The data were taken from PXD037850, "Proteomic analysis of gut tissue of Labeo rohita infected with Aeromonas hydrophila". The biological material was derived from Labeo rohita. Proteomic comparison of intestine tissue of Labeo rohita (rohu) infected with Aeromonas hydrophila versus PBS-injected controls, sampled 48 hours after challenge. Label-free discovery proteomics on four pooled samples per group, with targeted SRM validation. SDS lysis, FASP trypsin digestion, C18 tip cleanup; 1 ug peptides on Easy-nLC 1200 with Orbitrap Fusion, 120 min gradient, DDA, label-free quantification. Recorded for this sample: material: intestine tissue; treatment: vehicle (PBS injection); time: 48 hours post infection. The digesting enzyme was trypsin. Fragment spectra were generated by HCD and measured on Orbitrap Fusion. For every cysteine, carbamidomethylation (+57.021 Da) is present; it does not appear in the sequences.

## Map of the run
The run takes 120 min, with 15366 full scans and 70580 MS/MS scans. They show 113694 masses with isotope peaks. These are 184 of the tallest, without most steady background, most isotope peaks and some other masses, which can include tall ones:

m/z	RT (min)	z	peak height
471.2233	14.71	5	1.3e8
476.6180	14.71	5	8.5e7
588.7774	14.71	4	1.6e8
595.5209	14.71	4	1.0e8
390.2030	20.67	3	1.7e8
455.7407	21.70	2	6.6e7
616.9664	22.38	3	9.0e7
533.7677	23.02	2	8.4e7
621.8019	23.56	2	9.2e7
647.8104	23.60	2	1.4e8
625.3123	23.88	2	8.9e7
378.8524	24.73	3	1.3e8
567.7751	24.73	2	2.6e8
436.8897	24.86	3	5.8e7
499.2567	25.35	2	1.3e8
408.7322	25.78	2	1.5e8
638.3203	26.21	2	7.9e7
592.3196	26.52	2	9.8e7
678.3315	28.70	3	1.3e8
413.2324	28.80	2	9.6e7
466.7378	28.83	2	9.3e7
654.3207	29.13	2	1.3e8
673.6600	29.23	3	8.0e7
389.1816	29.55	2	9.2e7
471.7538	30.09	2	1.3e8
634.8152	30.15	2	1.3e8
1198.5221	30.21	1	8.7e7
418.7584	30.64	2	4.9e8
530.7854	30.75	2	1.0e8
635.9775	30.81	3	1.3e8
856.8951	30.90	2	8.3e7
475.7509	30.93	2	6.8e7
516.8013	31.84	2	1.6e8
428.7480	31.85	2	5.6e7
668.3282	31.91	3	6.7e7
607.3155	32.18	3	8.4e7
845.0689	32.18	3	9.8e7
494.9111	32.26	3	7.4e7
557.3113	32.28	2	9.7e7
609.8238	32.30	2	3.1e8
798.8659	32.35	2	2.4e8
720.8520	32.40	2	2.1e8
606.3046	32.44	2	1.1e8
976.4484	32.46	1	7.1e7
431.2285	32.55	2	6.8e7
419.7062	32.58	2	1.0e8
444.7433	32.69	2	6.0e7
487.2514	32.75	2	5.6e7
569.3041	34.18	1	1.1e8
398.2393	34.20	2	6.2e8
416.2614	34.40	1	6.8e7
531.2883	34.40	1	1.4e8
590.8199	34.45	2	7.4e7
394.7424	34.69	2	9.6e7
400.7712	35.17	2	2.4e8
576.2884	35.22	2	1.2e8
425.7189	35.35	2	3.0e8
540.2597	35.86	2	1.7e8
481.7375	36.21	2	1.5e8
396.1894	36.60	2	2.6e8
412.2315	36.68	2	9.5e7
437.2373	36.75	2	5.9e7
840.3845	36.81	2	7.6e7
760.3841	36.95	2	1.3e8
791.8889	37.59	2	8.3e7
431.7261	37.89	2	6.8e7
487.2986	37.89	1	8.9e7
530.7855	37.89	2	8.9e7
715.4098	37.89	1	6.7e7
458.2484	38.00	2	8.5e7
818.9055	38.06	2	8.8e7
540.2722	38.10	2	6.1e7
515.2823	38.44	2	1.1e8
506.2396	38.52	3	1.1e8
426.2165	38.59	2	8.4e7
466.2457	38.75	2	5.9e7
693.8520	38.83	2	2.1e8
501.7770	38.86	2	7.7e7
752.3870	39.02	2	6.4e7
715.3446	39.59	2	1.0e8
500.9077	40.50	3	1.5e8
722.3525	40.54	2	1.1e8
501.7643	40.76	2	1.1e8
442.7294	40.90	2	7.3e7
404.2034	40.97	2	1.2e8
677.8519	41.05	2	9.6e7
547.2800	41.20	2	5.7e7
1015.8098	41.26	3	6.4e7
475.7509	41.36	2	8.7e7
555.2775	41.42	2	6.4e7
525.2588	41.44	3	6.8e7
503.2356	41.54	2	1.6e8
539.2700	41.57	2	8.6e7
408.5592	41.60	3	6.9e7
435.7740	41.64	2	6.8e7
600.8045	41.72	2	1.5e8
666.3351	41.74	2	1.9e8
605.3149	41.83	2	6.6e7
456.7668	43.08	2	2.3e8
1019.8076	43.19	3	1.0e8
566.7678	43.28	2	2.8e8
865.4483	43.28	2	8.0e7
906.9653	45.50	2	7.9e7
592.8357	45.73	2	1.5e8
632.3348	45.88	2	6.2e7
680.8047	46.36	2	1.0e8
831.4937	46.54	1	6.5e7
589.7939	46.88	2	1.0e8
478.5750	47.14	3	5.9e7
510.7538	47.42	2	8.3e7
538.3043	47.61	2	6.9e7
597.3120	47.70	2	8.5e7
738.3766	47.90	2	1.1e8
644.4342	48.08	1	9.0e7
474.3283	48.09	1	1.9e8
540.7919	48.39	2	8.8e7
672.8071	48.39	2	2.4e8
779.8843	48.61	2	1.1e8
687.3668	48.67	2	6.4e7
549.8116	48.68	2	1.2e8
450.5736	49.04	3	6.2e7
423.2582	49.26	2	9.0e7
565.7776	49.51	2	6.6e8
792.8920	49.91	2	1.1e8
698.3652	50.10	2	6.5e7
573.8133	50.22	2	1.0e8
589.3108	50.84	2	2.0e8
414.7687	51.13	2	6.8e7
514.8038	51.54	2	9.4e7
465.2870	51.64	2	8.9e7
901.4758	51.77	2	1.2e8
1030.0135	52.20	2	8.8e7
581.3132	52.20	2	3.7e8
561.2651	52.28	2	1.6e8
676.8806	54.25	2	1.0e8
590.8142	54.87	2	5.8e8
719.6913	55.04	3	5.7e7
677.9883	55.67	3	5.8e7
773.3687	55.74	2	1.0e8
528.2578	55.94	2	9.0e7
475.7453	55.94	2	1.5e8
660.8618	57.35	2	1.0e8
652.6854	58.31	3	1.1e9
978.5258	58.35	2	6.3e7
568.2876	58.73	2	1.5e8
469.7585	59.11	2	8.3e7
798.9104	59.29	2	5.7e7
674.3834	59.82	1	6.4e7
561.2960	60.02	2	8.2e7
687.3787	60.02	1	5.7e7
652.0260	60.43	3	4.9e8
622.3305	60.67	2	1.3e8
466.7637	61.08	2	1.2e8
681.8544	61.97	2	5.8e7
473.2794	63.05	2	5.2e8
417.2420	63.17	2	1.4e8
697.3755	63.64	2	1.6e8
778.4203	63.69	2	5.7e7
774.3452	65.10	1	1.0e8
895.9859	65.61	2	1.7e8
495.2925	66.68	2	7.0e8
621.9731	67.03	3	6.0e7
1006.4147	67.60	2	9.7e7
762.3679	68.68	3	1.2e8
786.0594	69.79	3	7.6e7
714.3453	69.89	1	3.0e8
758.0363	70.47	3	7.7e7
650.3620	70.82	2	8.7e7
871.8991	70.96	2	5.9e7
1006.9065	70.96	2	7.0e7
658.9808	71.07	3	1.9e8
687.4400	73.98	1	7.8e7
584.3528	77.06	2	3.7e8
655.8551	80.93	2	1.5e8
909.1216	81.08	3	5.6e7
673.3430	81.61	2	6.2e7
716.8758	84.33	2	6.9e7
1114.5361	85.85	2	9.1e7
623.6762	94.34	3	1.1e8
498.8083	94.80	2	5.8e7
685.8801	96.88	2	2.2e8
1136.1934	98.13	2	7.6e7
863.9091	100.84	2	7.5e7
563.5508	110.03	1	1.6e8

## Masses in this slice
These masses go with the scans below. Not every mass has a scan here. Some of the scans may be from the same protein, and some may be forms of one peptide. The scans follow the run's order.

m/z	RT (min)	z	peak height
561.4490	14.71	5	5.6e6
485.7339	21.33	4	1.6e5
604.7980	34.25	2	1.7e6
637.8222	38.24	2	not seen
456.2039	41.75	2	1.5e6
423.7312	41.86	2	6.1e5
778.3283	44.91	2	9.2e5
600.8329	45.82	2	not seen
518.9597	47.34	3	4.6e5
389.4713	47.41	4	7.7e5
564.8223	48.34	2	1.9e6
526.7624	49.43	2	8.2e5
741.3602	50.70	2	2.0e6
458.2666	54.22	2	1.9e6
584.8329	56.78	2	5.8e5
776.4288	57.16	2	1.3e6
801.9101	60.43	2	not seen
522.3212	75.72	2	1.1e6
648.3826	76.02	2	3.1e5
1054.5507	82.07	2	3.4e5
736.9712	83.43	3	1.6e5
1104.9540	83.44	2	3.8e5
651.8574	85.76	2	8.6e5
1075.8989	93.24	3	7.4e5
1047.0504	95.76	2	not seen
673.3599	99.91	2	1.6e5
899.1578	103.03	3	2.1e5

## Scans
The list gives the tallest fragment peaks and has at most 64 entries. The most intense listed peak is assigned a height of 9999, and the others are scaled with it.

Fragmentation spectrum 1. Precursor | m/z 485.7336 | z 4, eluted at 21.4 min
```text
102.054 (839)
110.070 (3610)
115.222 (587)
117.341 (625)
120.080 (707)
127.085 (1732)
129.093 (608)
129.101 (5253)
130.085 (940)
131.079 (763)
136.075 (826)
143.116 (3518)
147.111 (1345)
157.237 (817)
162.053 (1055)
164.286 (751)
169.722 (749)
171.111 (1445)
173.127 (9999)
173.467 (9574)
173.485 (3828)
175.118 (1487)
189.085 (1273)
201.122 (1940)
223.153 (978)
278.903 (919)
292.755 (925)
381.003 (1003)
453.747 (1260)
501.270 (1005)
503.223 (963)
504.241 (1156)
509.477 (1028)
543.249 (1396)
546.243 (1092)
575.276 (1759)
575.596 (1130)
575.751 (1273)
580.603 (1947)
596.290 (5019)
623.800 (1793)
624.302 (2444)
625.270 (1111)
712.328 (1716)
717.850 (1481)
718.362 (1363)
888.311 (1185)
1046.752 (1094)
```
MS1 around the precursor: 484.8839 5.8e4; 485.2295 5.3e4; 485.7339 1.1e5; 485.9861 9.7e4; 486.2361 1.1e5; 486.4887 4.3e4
Matched peaks: {"y1 +K": 147.111, "y5": 504.241, "y6 +A": 575.276, "y7 +H": 712.328, "y10^2+ +HWD": 575.751, "y15^3+": 580.603, "b2 +TV": 201.122, "y1-18": 129.101, "y1-17": 130.085, "a2": 173.127, "imm(E)": 102.054, "imm(H)": 110.070}
Candidate: TVLTTHHHWDHAGGNEK - 0.90

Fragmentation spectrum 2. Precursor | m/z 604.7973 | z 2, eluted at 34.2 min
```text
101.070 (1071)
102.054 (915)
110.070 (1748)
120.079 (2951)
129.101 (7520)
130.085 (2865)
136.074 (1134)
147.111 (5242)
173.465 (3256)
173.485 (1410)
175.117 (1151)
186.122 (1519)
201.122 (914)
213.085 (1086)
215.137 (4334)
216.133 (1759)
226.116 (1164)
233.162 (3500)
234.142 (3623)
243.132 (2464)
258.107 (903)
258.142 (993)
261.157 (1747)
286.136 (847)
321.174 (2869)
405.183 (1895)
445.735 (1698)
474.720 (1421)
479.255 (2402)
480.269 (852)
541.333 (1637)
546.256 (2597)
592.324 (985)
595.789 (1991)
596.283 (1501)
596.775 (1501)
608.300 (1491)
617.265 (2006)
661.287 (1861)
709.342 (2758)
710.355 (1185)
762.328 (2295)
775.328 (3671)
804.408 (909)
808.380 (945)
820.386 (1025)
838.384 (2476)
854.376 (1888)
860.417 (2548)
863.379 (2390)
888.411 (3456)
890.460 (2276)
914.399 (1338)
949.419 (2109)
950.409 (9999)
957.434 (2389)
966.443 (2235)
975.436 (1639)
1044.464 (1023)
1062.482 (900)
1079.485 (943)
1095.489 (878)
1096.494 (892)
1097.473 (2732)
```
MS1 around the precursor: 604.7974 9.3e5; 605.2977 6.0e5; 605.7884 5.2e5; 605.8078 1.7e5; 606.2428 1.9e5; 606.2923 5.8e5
Matched peaks: {"y1 +K": 147.111, "y4 +GFQ": 479.255, "y5 +E": 608.300, "y6 +T": 709.342, "y7 +E": 838.384, "y8 +Q": 966.443, "y9 +E": 1095.489, "b2 +LE": 243.132, "y1-18": 129.101, "y1-17": 130.085, "y2-17": 258.142, "y7-18": 820.386, "y8-17": 949.419, "y8-18^2+": 474.720, "b9-18": 1044.464, "a2": 215.137, "parent-18^2+": 595.789, "parent-17^2+": 596.283, "imm(Q)": 101.070, "imm(E)": 102.054, "imm(F)": 120.079, "y9 iso1": 1096.494}
Candidate: LEQETEGFQK - 0.90

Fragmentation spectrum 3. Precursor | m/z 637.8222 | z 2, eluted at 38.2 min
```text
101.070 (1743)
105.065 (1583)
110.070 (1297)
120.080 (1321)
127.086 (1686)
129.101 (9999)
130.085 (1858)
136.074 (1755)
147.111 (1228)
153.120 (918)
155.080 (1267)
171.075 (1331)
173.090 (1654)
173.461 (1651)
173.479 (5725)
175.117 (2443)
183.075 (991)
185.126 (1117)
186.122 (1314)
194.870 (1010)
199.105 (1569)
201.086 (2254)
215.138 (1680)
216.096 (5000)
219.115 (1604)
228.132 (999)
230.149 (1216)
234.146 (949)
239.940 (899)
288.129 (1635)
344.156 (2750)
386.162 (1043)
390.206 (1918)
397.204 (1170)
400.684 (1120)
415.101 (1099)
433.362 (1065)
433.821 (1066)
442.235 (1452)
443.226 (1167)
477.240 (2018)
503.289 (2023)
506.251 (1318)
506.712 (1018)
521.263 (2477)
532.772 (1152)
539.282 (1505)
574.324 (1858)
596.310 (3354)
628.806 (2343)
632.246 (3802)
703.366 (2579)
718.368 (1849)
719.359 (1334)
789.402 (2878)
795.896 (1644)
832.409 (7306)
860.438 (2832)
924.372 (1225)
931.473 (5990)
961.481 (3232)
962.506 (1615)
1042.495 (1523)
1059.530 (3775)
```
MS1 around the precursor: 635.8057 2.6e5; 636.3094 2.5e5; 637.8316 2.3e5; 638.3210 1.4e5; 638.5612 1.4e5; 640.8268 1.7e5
Matched peaks: {"y1 +R": 175.117, "y3 +QS": 390.206, "y4 +L": 503.289, "y5 +A": 574.324, "y6 +E": 703.366, "y7 +E": 832.409, "y8 +V": 931.473, "y9 +Q": 1059.530, "b2 +SQ": 216.096, "b3 +Q": 344.156, "y9-18^2+": 521.263, "parent-18^2+": 628.806, "imm(Q)": 101.070}
Candidate: SQQVEEALQSR - 0.99

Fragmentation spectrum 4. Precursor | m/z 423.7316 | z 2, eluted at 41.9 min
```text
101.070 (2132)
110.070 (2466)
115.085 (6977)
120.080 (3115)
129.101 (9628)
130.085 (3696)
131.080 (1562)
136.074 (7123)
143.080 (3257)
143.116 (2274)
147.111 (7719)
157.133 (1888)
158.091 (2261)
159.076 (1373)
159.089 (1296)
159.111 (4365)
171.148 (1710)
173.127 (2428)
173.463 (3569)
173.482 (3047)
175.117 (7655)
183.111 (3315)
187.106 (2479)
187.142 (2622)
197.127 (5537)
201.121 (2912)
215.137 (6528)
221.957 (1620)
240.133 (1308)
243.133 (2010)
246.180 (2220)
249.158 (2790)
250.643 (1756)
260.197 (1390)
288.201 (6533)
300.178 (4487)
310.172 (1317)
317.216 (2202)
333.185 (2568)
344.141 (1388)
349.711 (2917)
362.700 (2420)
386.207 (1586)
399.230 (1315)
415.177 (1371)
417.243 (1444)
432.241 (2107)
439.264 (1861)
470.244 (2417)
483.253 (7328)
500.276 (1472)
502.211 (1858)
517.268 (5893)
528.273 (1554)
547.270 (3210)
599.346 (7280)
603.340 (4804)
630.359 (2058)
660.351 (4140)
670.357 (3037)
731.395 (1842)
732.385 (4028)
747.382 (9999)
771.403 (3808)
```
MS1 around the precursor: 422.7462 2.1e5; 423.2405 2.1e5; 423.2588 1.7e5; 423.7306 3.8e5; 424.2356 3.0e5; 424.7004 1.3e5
Matched peaks: {"y1 +K": 147.111, "y2 +V": 246.180, "y3 +A": 317.216, "y4 +D": 432.241, "y5 +D": 547.270, "y6 +L": 660.351, "y7 +S": 747.382, "b2 +VS": 187.106, "y1-18": 129.101, "y1-17": 130.085, "a2": 159.111}
Candidate: VSLDDAVK - 0.99
Likely also present: GAVSALTSLHGTR, charge 3, m/z 423.90; its peaks: y1 175.117, y3 333.185, y4 470.244, y6 670.357, y7 771.403

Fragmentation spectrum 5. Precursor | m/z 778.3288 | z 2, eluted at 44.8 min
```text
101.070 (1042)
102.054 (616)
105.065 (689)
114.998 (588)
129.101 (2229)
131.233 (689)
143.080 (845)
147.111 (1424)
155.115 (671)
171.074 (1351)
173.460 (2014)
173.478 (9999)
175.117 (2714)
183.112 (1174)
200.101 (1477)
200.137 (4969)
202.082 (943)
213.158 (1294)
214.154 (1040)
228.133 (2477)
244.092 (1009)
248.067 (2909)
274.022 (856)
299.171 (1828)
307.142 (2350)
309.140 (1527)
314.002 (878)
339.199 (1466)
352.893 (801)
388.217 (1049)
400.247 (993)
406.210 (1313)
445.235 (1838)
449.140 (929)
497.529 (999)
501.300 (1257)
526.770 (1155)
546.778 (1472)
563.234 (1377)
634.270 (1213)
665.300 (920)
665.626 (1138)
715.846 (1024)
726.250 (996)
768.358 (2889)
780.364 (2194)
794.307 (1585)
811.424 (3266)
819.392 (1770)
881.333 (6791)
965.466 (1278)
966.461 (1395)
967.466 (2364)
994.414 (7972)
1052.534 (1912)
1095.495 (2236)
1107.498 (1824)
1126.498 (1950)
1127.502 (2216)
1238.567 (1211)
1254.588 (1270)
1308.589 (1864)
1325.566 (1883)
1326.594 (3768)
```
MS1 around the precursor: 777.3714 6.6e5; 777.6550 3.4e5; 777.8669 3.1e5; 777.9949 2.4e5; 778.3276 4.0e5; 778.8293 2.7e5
Matched peaks: {"y1 +R": 175.117, "y5": 563.234, "y6 +A": 634.270, "y7 +C": 794.307, "y8 +S": 881.333, "y9 +L": 994.414, "y10 +I": 1107.498, "b2 +SC": 248.067, "b4 +SN": 449.140, "imm(E)": 102.054}
Candidate: SCSNILSCAGSEDR - 0.99

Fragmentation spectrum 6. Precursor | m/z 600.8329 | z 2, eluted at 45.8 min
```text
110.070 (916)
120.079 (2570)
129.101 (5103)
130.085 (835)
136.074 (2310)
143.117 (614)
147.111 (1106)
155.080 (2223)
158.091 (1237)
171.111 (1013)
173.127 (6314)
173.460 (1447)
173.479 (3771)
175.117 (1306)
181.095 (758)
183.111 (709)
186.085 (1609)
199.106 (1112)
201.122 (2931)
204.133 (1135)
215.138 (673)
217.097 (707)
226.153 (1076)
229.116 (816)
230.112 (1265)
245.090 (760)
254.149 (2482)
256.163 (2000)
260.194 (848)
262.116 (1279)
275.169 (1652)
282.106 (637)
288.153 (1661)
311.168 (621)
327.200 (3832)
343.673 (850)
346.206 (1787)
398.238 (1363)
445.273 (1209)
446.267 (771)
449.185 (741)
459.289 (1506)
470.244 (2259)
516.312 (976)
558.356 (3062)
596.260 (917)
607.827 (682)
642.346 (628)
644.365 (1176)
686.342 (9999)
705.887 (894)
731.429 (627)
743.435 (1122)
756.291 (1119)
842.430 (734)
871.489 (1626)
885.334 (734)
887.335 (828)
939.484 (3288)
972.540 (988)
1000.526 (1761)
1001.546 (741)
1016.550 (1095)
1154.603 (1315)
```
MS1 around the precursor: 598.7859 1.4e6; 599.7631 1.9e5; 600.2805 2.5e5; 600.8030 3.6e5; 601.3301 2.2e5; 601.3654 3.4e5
Matched peaks: {"y1 +K": 147.111, "y2 +I": 260.194, "y4 +GQ": 445.273, "y5 +A": 516.312, "y6 +Q": 644.365, "y7 +V": 743.435, "y9 +GA": 871.489, "y10 +E": 1000.526, "b2 +SL": 201.122, "y1-18": 129.101, "y1-17": 130.085, "b2-18": 183.111, "a2": 173.127}
Candidate: SLEGAVQAGQIK - 0.99

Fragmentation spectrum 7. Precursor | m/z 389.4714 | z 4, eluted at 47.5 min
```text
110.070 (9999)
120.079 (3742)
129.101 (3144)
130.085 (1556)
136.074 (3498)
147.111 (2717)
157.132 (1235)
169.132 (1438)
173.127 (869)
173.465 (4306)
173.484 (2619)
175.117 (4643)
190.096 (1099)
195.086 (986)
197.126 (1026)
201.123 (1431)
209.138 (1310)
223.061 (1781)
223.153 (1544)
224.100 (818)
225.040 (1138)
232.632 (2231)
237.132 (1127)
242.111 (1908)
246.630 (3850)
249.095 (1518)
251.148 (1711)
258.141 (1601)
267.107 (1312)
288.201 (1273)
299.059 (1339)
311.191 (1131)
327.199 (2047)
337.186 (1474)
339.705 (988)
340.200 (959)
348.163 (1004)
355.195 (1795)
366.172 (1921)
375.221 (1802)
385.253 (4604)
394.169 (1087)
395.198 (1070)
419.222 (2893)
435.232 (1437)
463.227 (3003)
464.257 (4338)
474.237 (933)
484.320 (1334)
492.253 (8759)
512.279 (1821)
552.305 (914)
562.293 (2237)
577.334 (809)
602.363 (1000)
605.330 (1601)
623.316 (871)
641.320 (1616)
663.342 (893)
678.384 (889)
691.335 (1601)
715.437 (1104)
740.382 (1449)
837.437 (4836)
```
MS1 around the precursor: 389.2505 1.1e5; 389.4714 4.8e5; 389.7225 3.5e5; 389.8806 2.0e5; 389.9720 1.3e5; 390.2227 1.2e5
Matched peaks: {"y1 +K": 147.111, "y3 +VE": 375.221, "y4 +H": 512.279, "y5 +E": 641.320, "y6 +V": 740.382, "y7 +P": 837.437, "y7^2+": 419.222, "b4": 355.195, "b6 +IH": 605.330, "y1-18": 129.101, "y1-17": 130.085, "y2-18": 258.141, "y5-18": 623.316, "b4-18": 337.186, "a4": 327.199, "internal PGS-18": 224.100, "internal PGS": 242.111, "internal VEH-18": 348.163, "internal VEH": 366.172, "internal GSIH": 395.198, "internal PVEH": 463.227, "internal PGSIH": 492.253, "internal PVEHV": 562.293, "internal PVEHVE": 691.335, "imm(H)": 110.070}
Candidate: IPGSIHIPVEHVEK - 0.99

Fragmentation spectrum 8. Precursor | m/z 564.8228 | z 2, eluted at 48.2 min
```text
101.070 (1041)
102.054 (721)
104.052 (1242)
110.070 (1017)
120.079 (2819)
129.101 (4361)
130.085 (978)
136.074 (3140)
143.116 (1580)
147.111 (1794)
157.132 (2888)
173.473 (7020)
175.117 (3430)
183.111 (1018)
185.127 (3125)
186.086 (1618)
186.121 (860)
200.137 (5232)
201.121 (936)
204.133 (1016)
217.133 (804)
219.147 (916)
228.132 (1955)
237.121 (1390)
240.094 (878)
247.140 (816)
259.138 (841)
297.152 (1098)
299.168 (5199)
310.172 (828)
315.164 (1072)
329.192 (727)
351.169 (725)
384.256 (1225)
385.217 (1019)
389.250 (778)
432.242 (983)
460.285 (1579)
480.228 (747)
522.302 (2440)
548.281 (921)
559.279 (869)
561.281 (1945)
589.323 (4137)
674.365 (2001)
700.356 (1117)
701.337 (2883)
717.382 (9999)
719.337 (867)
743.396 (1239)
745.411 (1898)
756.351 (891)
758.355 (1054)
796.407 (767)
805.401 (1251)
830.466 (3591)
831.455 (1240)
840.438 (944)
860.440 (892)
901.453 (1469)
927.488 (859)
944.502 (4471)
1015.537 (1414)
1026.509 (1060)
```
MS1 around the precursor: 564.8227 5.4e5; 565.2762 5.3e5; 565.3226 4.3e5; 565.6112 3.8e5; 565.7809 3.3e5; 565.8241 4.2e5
Matched peaks: {"y1 +R": 175.117, "y3 +TL": 389.250, "y4 +A": 460.285, "y5 +E": 589.323, "y6 +Q": 717.382, "y7 +I": 830.466, "y8 +N": 944.502, "y9 +A": 1015.537, "b2 +LA": 185.127, "b3 +N": 299.168, "y6-17": 700.356, "y8-17": 927.488, "b5-18": 522.302, "a2": 157.132, "imm(Q)": 101.070, "imm(E)": 102.054}
Candidate: LANIQEATLR - 0.99

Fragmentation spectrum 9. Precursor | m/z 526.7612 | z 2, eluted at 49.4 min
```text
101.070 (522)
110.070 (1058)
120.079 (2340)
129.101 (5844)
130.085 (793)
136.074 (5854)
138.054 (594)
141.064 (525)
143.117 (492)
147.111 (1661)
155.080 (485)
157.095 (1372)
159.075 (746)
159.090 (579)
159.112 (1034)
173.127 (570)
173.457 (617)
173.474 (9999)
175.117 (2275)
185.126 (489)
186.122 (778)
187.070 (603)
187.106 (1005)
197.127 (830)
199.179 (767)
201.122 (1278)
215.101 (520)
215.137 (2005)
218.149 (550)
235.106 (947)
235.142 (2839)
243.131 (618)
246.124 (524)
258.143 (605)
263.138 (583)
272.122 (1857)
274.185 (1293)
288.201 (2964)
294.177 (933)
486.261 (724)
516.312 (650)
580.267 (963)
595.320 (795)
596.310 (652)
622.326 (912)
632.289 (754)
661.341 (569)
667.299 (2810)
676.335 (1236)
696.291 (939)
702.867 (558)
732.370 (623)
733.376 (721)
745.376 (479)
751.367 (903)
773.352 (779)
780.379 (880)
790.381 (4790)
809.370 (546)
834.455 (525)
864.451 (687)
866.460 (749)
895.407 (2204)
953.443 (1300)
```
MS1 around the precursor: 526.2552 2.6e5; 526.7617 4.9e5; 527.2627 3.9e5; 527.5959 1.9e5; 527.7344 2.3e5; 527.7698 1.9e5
Matched peaks: {"y1 +R": 175.117, "y2 +I": 288.201, "y4 +LD": 516.312, "y5 +C": 676.335, "y6 +N": 790.381, "y7 +Y": 953.443, "b2 +VY": 263.138, "y6-17": 773.352, "a2": 235.142, "imm(Y)": 136.074}
Candidate: VYNCLDIR - 0.99

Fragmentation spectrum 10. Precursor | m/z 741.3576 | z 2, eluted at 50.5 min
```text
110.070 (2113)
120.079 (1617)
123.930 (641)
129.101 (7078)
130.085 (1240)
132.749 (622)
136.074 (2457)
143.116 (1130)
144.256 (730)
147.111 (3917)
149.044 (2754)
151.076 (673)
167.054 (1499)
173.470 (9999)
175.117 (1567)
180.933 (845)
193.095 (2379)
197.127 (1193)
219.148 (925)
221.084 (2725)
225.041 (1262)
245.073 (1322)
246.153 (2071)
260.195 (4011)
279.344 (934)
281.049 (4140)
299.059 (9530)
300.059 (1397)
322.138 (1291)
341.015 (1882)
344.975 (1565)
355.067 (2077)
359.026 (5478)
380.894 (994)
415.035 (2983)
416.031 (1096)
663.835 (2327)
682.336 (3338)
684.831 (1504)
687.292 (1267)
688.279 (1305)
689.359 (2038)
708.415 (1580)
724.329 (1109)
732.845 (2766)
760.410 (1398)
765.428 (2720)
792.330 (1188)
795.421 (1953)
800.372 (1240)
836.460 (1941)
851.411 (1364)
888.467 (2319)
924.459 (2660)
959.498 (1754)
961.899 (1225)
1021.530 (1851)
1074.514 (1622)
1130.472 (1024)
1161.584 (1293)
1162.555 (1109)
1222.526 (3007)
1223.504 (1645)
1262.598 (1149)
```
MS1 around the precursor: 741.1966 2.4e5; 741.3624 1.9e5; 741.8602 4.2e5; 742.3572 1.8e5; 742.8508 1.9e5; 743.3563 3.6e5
Matched peaks: {"y1 +K": 147.111, "y2 +L": 260.195, "y6": 682.336, "y7 +I": 795.421, "y8 +E": 924.459, "y12^2+": 684.831, "b6": 687.292, "b7 +I": 800.372, "b11": 1222.526, "y1-18": 129.101, "y1-17": 130.085, "parent-17^2+": 732.845, "imm(Y)": 136.074}
Candidate: (ac)-ASNDKEISYGDLK - 0.99
Likely also present: GYTSDAGASEGLNLK, charge 2, m/z 741.86; its peaks: b3 322.138, y7 760.410, y9 888.467, b13 1223.504

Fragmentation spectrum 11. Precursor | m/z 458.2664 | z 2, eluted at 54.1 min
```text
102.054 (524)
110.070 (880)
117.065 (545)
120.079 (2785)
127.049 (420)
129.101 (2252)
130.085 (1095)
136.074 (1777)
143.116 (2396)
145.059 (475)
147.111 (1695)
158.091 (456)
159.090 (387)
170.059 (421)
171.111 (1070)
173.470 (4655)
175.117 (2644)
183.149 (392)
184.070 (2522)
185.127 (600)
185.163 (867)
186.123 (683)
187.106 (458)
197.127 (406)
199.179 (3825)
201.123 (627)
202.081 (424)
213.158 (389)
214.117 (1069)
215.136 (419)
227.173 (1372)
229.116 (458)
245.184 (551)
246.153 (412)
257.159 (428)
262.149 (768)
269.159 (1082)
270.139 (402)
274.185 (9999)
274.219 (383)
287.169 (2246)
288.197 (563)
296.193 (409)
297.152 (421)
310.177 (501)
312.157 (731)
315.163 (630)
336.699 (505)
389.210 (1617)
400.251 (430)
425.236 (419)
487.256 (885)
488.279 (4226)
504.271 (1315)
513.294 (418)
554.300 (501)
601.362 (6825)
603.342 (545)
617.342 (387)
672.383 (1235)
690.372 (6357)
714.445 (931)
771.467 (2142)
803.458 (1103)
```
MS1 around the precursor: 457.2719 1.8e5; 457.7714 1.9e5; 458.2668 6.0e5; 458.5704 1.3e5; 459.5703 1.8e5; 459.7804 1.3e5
Matched peaks: {"y1 +R": 175.117, "y2 +V": 274.185, "y3 +D": 389.210, "y4 +V": 488.279, "y5 +L": 601.362, "y6 +L": 714.445, "y7 +G": 771.467, "b2 +GS": 145.059, "b3 +G": 202.081, "b4 +L": 315.163, "y1-17": 158.091, "y2-17": 257.159, "b2-18": 127.049, "b3-18": 184.070, "b4-18": 297.152, "a2": 117.065, "a4": 287.169}
Candidate: GSGLLVDVR - 0.99
Likely also present: ILSVLESR, charge 2, m/z 458.78; its peaks: b2 227.173, y2 262.149, y4 504.271, y5 603.342, y6 690.372, y7 803.458

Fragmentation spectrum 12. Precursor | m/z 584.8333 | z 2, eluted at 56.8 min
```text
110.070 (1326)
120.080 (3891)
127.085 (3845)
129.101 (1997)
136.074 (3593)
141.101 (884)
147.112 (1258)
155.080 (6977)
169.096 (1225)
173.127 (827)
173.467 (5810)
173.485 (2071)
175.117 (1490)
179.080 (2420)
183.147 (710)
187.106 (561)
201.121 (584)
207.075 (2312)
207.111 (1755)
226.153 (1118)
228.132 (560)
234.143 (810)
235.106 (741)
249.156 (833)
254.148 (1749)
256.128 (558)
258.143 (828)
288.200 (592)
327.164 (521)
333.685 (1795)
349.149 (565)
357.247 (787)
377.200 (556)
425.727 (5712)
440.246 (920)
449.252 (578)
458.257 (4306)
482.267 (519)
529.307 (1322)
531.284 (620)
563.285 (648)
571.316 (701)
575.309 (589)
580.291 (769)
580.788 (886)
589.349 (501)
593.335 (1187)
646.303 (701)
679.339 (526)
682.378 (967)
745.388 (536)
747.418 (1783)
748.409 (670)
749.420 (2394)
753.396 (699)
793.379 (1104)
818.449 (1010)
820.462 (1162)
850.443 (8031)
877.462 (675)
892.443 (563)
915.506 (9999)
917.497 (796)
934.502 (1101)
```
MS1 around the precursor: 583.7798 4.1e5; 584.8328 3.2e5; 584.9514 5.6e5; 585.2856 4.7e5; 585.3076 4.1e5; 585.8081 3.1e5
Matched peaks: {"y1 +K": 147.112, "y2 +S": 234.143, "y5 +LLE": 589.349, "y7 +SA": 747.418, "y8 +A": 818.449, "y9 +P": 915.506, "y9^2+": 458.257, "b2 +GP": 155.080, "b3 +V": 254.148, "y1-18": 129.101, "y9-18^2+": 449.252, "b10-18": 917.497, "a2": 127.085, "a3": 226.153, "internal PAS": 256.128, "internal PASA": 327.164, "internal PASAL": 440.246}
Candidate: GPVPASALLESK - 0.99

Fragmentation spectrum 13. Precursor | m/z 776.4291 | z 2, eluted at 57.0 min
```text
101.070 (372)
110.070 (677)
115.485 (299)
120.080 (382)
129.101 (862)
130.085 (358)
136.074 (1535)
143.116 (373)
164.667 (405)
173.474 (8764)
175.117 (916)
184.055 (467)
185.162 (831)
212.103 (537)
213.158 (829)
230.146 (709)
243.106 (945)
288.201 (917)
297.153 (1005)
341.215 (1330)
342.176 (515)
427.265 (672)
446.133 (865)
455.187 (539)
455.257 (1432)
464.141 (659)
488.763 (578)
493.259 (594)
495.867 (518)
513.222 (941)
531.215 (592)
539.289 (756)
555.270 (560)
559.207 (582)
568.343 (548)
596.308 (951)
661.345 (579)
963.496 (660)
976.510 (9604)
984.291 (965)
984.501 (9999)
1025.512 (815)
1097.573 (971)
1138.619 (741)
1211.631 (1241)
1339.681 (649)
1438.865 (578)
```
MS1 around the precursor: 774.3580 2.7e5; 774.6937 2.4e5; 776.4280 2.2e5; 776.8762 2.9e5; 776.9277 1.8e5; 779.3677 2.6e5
Matched peaks: {"y1 +R": 175.117, "y8": 984.501, "y10 +NI": 1211.631, "y11 +Q": 1339.681, "b2 +IV": 213.158, "b3 +Q": 341.215, "b4 +N": 455.257, "b5 +I": 568.343, "y11-18^2+": 661.345, "a2": 185.162, "a4": 427.265, "internal VQN": 342.176, "internal PNNE": 455.187, "imm(Q)": 101.070}
Candidate: IVQNIPNNELIER - 0.90

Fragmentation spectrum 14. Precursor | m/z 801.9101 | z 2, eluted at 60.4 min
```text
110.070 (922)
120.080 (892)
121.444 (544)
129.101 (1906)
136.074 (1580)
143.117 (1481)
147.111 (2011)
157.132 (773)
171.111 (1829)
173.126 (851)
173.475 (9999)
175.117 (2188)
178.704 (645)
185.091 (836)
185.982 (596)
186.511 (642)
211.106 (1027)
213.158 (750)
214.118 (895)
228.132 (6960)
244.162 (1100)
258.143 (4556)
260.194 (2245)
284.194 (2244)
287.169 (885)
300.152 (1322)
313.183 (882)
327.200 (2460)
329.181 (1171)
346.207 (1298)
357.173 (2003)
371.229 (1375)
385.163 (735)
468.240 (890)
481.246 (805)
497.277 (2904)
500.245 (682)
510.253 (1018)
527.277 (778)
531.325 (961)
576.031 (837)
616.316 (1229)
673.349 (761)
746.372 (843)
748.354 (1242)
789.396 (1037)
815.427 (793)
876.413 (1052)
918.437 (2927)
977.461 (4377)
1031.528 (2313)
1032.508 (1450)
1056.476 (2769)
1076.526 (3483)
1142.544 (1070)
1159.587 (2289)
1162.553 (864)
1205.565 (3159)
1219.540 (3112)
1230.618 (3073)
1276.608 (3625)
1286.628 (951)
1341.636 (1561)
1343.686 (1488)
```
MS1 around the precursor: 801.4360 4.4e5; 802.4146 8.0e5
Matched peaks: {"y1 +K": 147.111, "y3 +AQ": 346.207, "y6 +CEI": 748.354, "y7 +Q": 876.413, "y8 +T": 977.461, "y9 +V": 1076.526, "y10 +E": 1205.565, "y11 +A": 1276.608, "b2 +LN": 228.132, "b3 +V": 327.200, "b5 +AE": 527.277, "y1-18": 129.101, "y2-17": 258.143, "y3-17": 329.181, "b2-17": 211.106, "b5-17": 510.253, "internal VAE": 300.152, "internal IAQ": 313.183}
Candidate: LNVAEVTQCEIAQK - 0.99
Likely also present: TGVLAQLEEERDLK, charge 2, m/z 800.93; its peaks: y2 260.194, y6 789.396, y7 918.437, y8 1031.528, y9 1159.587, y10 1230.618

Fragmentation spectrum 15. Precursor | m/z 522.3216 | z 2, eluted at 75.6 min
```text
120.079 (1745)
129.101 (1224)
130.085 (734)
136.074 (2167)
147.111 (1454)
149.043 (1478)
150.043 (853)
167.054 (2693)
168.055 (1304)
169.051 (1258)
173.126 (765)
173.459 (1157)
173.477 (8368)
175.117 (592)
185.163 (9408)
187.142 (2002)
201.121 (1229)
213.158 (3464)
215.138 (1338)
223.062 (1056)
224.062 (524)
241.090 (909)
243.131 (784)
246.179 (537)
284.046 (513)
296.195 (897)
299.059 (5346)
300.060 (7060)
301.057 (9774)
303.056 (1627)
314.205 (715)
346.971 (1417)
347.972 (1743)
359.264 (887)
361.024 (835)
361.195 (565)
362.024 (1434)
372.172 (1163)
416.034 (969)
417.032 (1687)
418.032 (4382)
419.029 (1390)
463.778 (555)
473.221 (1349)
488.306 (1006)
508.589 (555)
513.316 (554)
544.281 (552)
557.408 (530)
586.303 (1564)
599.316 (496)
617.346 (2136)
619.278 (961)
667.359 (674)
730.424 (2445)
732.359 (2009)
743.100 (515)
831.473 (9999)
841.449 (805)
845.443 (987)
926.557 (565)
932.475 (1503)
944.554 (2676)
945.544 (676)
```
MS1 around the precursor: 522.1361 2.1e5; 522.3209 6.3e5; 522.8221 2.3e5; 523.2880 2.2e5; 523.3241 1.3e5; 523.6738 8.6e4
Matched peaks: {"y1 +K": 147.111, "y2 +V": 246.179, "y3 +L": 359.264, "y4 +E": 488.306, "y5 +E": 617.346, "y6 +L": 730.424, "y7 +T": 831.473, "y8 +L": 944.554, "b2 +VL": 213.158, "b3 +T": 314.205, "y1-18": 129.101, "y1-17": 130.085, "y8-18": 926.557, "y8-18^2+": 463.778, "b3-18": 296.195, "b6-18": 667.359, "a2": 185.163, "parent-18^2+": 513.316, "internal LEE": 372.172, "internal TLEE": 473.221}
Candidate: VLTLEELVK - 0.99

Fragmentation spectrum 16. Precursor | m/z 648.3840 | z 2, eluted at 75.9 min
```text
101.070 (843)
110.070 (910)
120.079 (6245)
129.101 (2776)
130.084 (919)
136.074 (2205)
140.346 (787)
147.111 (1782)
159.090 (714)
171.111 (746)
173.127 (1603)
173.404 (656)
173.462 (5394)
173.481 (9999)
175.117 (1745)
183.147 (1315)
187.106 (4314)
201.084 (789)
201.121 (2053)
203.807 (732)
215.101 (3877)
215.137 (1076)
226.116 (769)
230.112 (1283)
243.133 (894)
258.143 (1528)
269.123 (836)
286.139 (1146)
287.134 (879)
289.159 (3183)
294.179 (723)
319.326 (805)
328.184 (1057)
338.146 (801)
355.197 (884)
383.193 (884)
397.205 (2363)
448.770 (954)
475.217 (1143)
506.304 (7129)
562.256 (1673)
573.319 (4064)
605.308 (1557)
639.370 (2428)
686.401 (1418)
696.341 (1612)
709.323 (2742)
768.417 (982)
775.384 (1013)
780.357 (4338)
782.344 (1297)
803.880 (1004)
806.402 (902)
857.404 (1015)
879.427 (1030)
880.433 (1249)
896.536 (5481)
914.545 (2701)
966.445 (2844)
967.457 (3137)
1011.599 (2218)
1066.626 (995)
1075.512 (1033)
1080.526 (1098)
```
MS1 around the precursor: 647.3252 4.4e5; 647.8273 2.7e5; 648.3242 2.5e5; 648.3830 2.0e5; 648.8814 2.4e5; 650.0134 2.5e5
Matched peaks: {"y1 +K": 147.111, "y5": 573.319, "y6 +L": 686.401, "y8 +PL": 896.536, "y8^2+": 448.770, "b2 +QT": 230.112, "b3 +G": 287.134, "y1-18": 129.101, "y1-17": 130.084, "y2-18": 258.143, "b3-18": 269.123, "b4-17": 383.193, "a1": 101.070, "parent-18^2+": 639.370}
Candidate: QTGLPLLPLSEK - 0.90
Likely also present: DVLSVAFSADNR, charge 2, m/z 647.33; its peaks: y1 175.117, b2 215.101, y2 289.159, b3 328.184, y5 562.256, y6 709.323, y7 780.357, y8 879.427

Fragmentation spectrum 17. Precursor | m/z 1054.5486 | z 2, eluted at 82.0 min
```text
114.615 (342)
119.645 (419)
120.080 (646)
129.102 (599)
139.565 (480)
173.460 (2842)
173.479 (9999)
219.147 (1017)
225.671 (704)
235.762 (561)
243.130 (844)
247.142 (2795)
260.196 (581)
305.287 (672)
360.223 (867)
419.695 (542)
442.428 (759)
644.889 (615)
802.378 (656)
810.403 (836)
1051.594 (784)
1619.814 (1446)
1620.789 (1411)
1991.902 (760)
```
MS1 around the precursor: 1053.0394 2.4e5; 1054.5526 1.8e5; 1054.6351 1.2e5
Matched peaks: {"y2 +LK": 260.196, "y14": 1619.814, "y14^2+": 810.403, "b2 +VF": 247.142, "b3 +I": 360.223, "y1-18": 129.102, "a2": 219.147, "imm(F)": 120.080}
Candidate: VFIEPNTQENVTYAELLK - 0.60

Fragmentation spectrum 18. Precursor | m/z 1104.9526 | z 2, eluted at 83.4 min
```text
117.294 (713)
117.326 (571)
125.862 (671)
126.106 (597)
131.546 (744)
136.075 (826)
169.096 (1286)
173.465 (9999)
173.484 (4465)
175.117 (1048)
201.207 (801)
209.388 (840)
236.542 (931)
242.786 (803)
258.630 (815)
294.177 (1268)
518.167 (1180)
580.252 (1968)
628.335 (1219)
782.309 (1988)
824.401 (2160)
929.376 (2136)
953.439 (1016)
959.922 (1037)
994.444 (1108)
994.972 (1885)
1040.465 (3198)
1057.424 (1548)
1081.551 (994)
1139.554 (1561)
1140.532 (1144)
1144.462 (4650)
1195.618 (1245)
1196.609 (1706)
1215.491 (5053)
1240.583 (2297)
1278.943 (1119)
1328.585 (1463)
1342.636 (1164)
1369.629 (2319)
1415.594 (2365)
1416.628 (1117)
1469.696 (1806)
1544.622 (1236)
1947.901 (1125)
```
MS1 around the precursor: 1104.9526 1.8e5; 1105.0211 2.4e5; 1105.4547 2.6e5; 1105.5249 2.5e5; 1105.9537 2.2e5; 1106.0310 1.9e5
Matched peaks: {"y1 +R": 175.117, "y5": 580.252, "y7 +SD": 782.309, "y8 +F": 929.376, "y9 +Q": 1057.424, "y10 +S": 1144.462, "y11 +A": 1215.491, "y12 +L": 1328.585, "y13 +S": 1415.594, "y14 +E": 1544.622, "b5": 518.167}
Candidate: SGEEDFESLASQFSDCSSAR - 0.99

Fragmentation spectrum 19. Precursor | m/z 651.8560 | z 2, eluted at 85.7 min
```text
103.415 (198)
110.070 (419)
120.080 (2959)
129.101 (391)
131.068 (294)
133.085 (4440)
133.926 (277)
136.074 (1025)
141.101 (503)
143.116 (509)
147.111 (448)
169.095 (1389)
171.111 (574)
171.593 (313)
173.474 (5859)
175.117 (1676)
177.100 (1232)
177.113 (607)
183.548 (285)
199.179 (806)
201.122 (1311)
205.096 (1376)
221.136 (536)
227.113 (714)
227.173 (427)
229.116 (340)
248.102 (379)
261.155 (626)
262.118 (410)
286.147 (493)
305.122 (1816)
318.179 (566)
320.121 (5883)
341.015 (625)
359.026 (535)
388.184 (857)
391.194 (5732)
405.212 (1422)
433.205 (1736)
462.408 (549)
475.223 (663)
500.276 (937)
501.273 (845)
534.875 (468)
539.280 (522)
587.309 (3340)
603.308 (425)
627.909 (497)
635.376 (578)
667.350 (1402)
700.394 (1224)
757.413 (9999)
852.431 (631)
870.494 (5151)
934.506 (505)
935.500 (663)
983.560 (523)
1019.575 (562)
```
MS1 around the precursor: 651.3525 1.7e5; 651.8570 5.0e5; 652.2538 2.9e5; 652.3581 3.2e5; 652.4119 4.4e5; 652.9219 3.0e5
Matched peaks: {"y1 +R": 175.117, "y4 +PVE": 500.276, "y5 +S": 587.309, "y6 +I": 700.394, "y7 +G": 757.413, "y8 +L": 870.494, "b2 +GF": 205.096, "b3 +D": 320.121, "b4 +I": 433.205, "b6 +LG": 603.308, "y2-18": 286.147, "a2": 177.100, "a4": 405.212, "internal LG-28": 143.116, "internal LG": 171.111, "internal IL-28": 199.179, "internal IS": 201.122, "internal IL": 227.173, "internal DI": 229.116, "imm(F)": 120.080}
Candidate: GFDILGISPVER - 0.99

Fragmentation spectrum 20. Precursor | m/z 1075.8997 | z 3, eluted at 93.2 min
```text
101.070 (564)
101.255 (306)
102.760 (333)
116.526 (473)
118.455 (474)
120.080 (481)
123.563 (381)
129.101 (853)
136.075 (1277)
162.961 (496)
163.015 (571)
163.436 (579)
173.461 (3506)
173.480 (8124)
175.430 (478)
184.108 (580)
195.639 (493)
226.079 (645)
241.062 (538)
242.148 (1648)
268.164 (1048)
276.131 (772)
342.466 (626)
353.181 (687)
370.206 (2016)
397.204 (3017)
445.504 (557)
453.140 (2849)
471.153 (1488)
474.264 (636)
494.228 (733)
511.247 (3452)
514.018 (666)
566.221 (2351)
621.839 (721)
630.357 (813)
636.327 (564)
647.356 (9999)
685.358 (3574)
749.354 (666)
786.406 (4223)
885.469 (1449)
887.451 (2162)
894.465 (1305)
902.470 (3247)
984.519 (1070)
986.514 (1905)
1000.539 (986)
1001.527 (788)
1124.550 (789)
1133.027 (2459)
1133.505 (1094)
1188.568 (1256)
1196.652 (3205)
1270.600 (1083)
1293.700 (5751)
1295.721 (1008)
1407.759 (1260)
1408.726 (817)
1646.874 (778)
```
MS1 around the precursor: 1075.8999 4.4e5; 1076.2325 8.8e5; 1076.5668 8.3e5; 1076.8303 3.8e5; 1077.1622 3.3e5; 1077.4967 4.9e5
Matched peaks: {"y4": 474.264, "y6 +PN": 685.358, "y7 +T": 786.406, "y8 +V": 885.469, "y9 +T": 986.514, "y11 +PL": 1196.652, "y12 +P": 1293.700, "y12^2+": 647.356, "y13 +N": 1407.759, "y17^2+": 902.470, "b2 +LQ": 242.148, "b3 +Q": 370.206, "b5 +IF": 630.357, "b8 +GEA": 887.451, "b9 +I": 1000.539, "y1-18": 129.101, "b3-17": 353.181, "internal PGL": 268.164, "internal PGLE": 397.204, "internal PGLEN": 511.247, "imm(Q)": 101.070, "imm(F)": 120.080, "imm(Y)": 136.075}
Candidate: LQQIFGEAISTAYPGLENPPLTVTPNQQAK - 0.90

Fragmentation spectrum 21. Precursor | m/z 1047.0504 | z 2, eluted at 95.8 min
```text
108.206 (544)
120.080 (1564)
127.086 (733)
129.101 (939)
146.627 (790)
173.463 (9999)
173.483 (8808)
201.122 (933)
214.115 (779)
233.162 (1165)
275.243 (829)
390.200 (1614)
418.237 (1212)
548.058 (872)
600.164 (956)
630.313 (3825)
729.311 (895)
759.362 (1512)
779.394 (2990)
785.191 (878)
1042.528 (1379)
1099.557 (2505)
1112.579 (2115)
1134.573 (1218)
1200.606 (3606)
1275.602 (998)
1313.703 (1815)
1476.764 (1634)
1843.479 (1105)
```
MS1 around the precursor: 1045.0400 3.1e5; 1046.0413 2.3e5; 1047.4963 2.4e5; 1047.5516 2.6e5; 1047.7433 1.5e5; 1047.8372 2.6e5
Matched peaks: {"y4": 418.237, "y6 +PD": 630.313, "y7 +E": 759.362, "y10 +GLI": 1042.528, "y11 +G": 1099.557, "y12 +T": 1200.606, "y13 +L": 1313.703, "y14 +Y": 1476.764, "b3 +FLE": 390.200, "a2": 233.162, "imm(F)": 120.080}
Candidate: FLEVQYLTGGLIEPDVSGR - 0.90

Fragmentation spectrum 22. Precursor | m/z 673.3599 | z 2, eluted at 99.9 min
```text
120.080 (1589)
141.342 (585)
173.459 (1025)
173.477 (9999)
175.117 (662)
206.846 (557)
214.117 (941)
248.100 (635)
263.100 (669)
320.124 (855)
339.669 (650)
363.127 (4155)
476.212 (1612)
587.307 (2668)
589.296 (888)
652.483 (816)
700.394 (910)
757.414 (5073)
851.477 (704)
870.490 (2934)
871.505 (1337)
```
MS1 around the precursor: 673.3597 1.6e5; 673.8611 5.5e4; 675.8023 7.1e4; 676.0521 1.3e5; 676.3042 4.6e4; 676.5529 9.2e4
Compared with scan 19, this peptide measures about 43.01 Da heavier. Shared peaks include scan 19's y1, y5, y6, y7 and y8. Shifted by that mass: scan 19's b2 to 248.100, b3 to 363.127, b4 to 476.212.
Matched peaks: {"y1 +R": 175.117, "y5": 587.307, "y6 +I": 700.394, "y7 +G": 757.414, "y8 +L": 870.490, "b2 +(carb)-GF": 248.100, "b3 +D": 363.127, "b4 +I": 476.212, "b5 +L": 589.296, "internal FD": 263.100, "imm(F)": 120.080}
Candidate: (carb)-GFDILGISPVER - 0.85

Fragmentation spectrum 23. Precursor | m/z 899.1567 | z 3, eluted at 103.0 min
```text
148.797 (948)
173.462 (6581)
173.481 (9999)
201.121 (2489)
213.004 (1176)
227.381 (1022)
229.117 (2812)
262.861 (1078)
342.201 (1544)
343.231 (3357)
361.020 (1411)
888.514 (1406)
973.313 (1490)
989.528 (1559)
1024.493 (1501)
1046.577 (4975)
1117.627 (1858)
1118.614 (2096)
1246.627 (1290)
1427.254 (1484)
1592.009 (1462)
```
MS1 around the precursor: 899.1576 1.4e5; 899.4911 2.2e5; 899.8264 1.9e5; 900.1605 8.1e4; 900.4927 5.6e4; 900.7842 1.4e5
Matched peaks: {"y3 +PVK": 343.231, "y8": 888.514, "y10 +GT": 1046.577, "y11 +A": 1117.627, "b2 +DL": 229.117, "b3 +L": 342.201, "a2": 201.121}
Candidate: DLLGTEPALNLLEAQAGTGFIIDPVK - 0.60

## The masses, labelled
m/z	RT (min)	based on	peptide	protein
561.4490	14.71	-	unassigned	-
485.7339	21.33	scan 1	TVLTTHHHWDHAGGNEK	Hydroxyacylglutathione hydrolase, mitochondrial (A0A498MFI3)
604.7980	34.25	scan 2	LEQETEGFQK	Plectin (A0A498NRH8)
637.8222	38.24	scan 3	SQQVEEALQSR	Plectin (A0A498NRH8)
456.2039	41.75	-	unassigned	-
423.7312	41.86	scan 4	VSLDDAVK	Plectin (A0A498NRH8)
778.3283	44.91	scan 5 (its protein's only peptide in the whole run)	SCSNILSCAGSEDR	Urokinase plasminogen activator surface receptor-like protein (A0A498MKX1) (rests on one peptide)
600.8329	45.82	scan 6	SLEGAVQAGQIK	Plectin (A0A498NRH8)
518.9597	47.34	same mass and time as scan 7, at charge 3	IPGSIHIPVEHVEK	Thiosulfate sulfurtransferase rhodanese-like domain-containing 1 (A0A498NUI3)
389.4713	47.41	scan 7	IPGSIHIPVEHVEK	Thiosulfate sulfurtransferase rhodanese-like domain-containing 1 (A0A498NUI3)
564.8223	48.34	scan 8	LANIQEATLR	Arginine--tRNA ligase, cytoplasmic (A0A498LTZ7)
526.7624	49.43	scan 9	VYNCLDIR	Arginine--tRNA ligase, cytoplasmic (A0A498LTZ7)
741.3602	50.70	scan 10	(ac)-ASNDKEISYGDLK	Thiosulfate sulfurtransferase rhodanese-like domain-containing 1 (A0A498NUI3)
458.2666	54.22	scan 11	GSGLLVDVR	Thiosulfate sulfurtransferase rhodanese-like domain-containing 1 (A0A498NUI3)
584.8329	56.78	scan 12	GPVPASALLESK	Plectin (A0A498NRH8)
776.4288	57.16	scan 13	IVQNIPNNELIER	Arginine--tRNA ligase, cytoplasmic (A0A498LTZ7)
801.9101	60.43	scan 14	LNVAEVTQCEIAQK	Alpha-parvin (A0ABQ8MH61)
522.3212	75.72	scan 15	VLTLEELVK	Arginine--tRNA ligase, cytoplasmic (A0A498LTZ7)
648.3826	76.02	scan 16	QTGLPLLPLSEK	Plectin (A0A498NRH8)
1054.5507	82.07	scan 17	VFIEPNTQENVTYAELLK (uncertain)	Plectin (A0A498NRH8), if the peptide is right
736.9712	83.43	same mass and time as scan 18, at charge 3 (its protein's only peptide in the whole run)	SGEEDFESLASQFSDCSSAR	Peptidyl-prolyl cis-trans isomerase (A0A498NLG8) (rests on one peptide)
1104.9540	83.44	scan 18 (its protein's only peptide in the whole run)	SGEEDFESLASQFSDCSSAR	Peptidyl-prolyl cis-trans isomerase (A0A498NLG8) (rests on one peptide)
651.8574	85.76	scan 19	GFDILGISPVER	Arginine--tRNA ligase, cytoplasmic (A0A498LTZ7)
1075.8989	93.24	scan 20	LQQIFGEAISTAYPGLENPPLTVTPNQQAK	Arginine--tRNA ligase, cytoplasmic (A0A498LTZ7)
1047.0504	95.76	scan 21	FLEVQYLTGGLIEPDVSGR	Plectin (A0A498NRH8)
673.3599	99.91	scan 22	(carb)-GFDILGISPVER	Arginine--tRNA ligase, cytoplasmic (A0A498LTZ7)
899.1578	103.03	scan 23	DLLGTEPALNLLEAQAGTGFIIDPVK (uncertain)	Plectin (A0A498NRH8), if the peptide is right

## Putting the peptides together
- Scans 2, 3, 4, 6, 12, 16 and 21: 7 peptides of Plectin (ROHU_003979, A0A498NRH8). These scans cover residues 321-332, 1352-1362, 2260-2269, 3113-3124, 3217-3228 and 4267-4293 of its 4455 residues. Scans 17 and 23 may belong here too.
- Scans 7, 10 and 11: 3 peptides of Thiosulfate sulfurtransferase rhodanese-like domain-containing 1 (ROHU_014498, A0A498NUI3). These scans cover residues 2-14, 20-28 and 38-51 of its 117 residues.
- Scans 8, 9, 13, 15, 19, 20 and 22: 6 peptides of Arginine--tRNA ligase, cytoplasmic (ROHU_010560, A0A498LTZ7). These scans cover residues 8-37, 69-81, 250-257, 413-421, 475-484 and 576-587 of its 588 residues.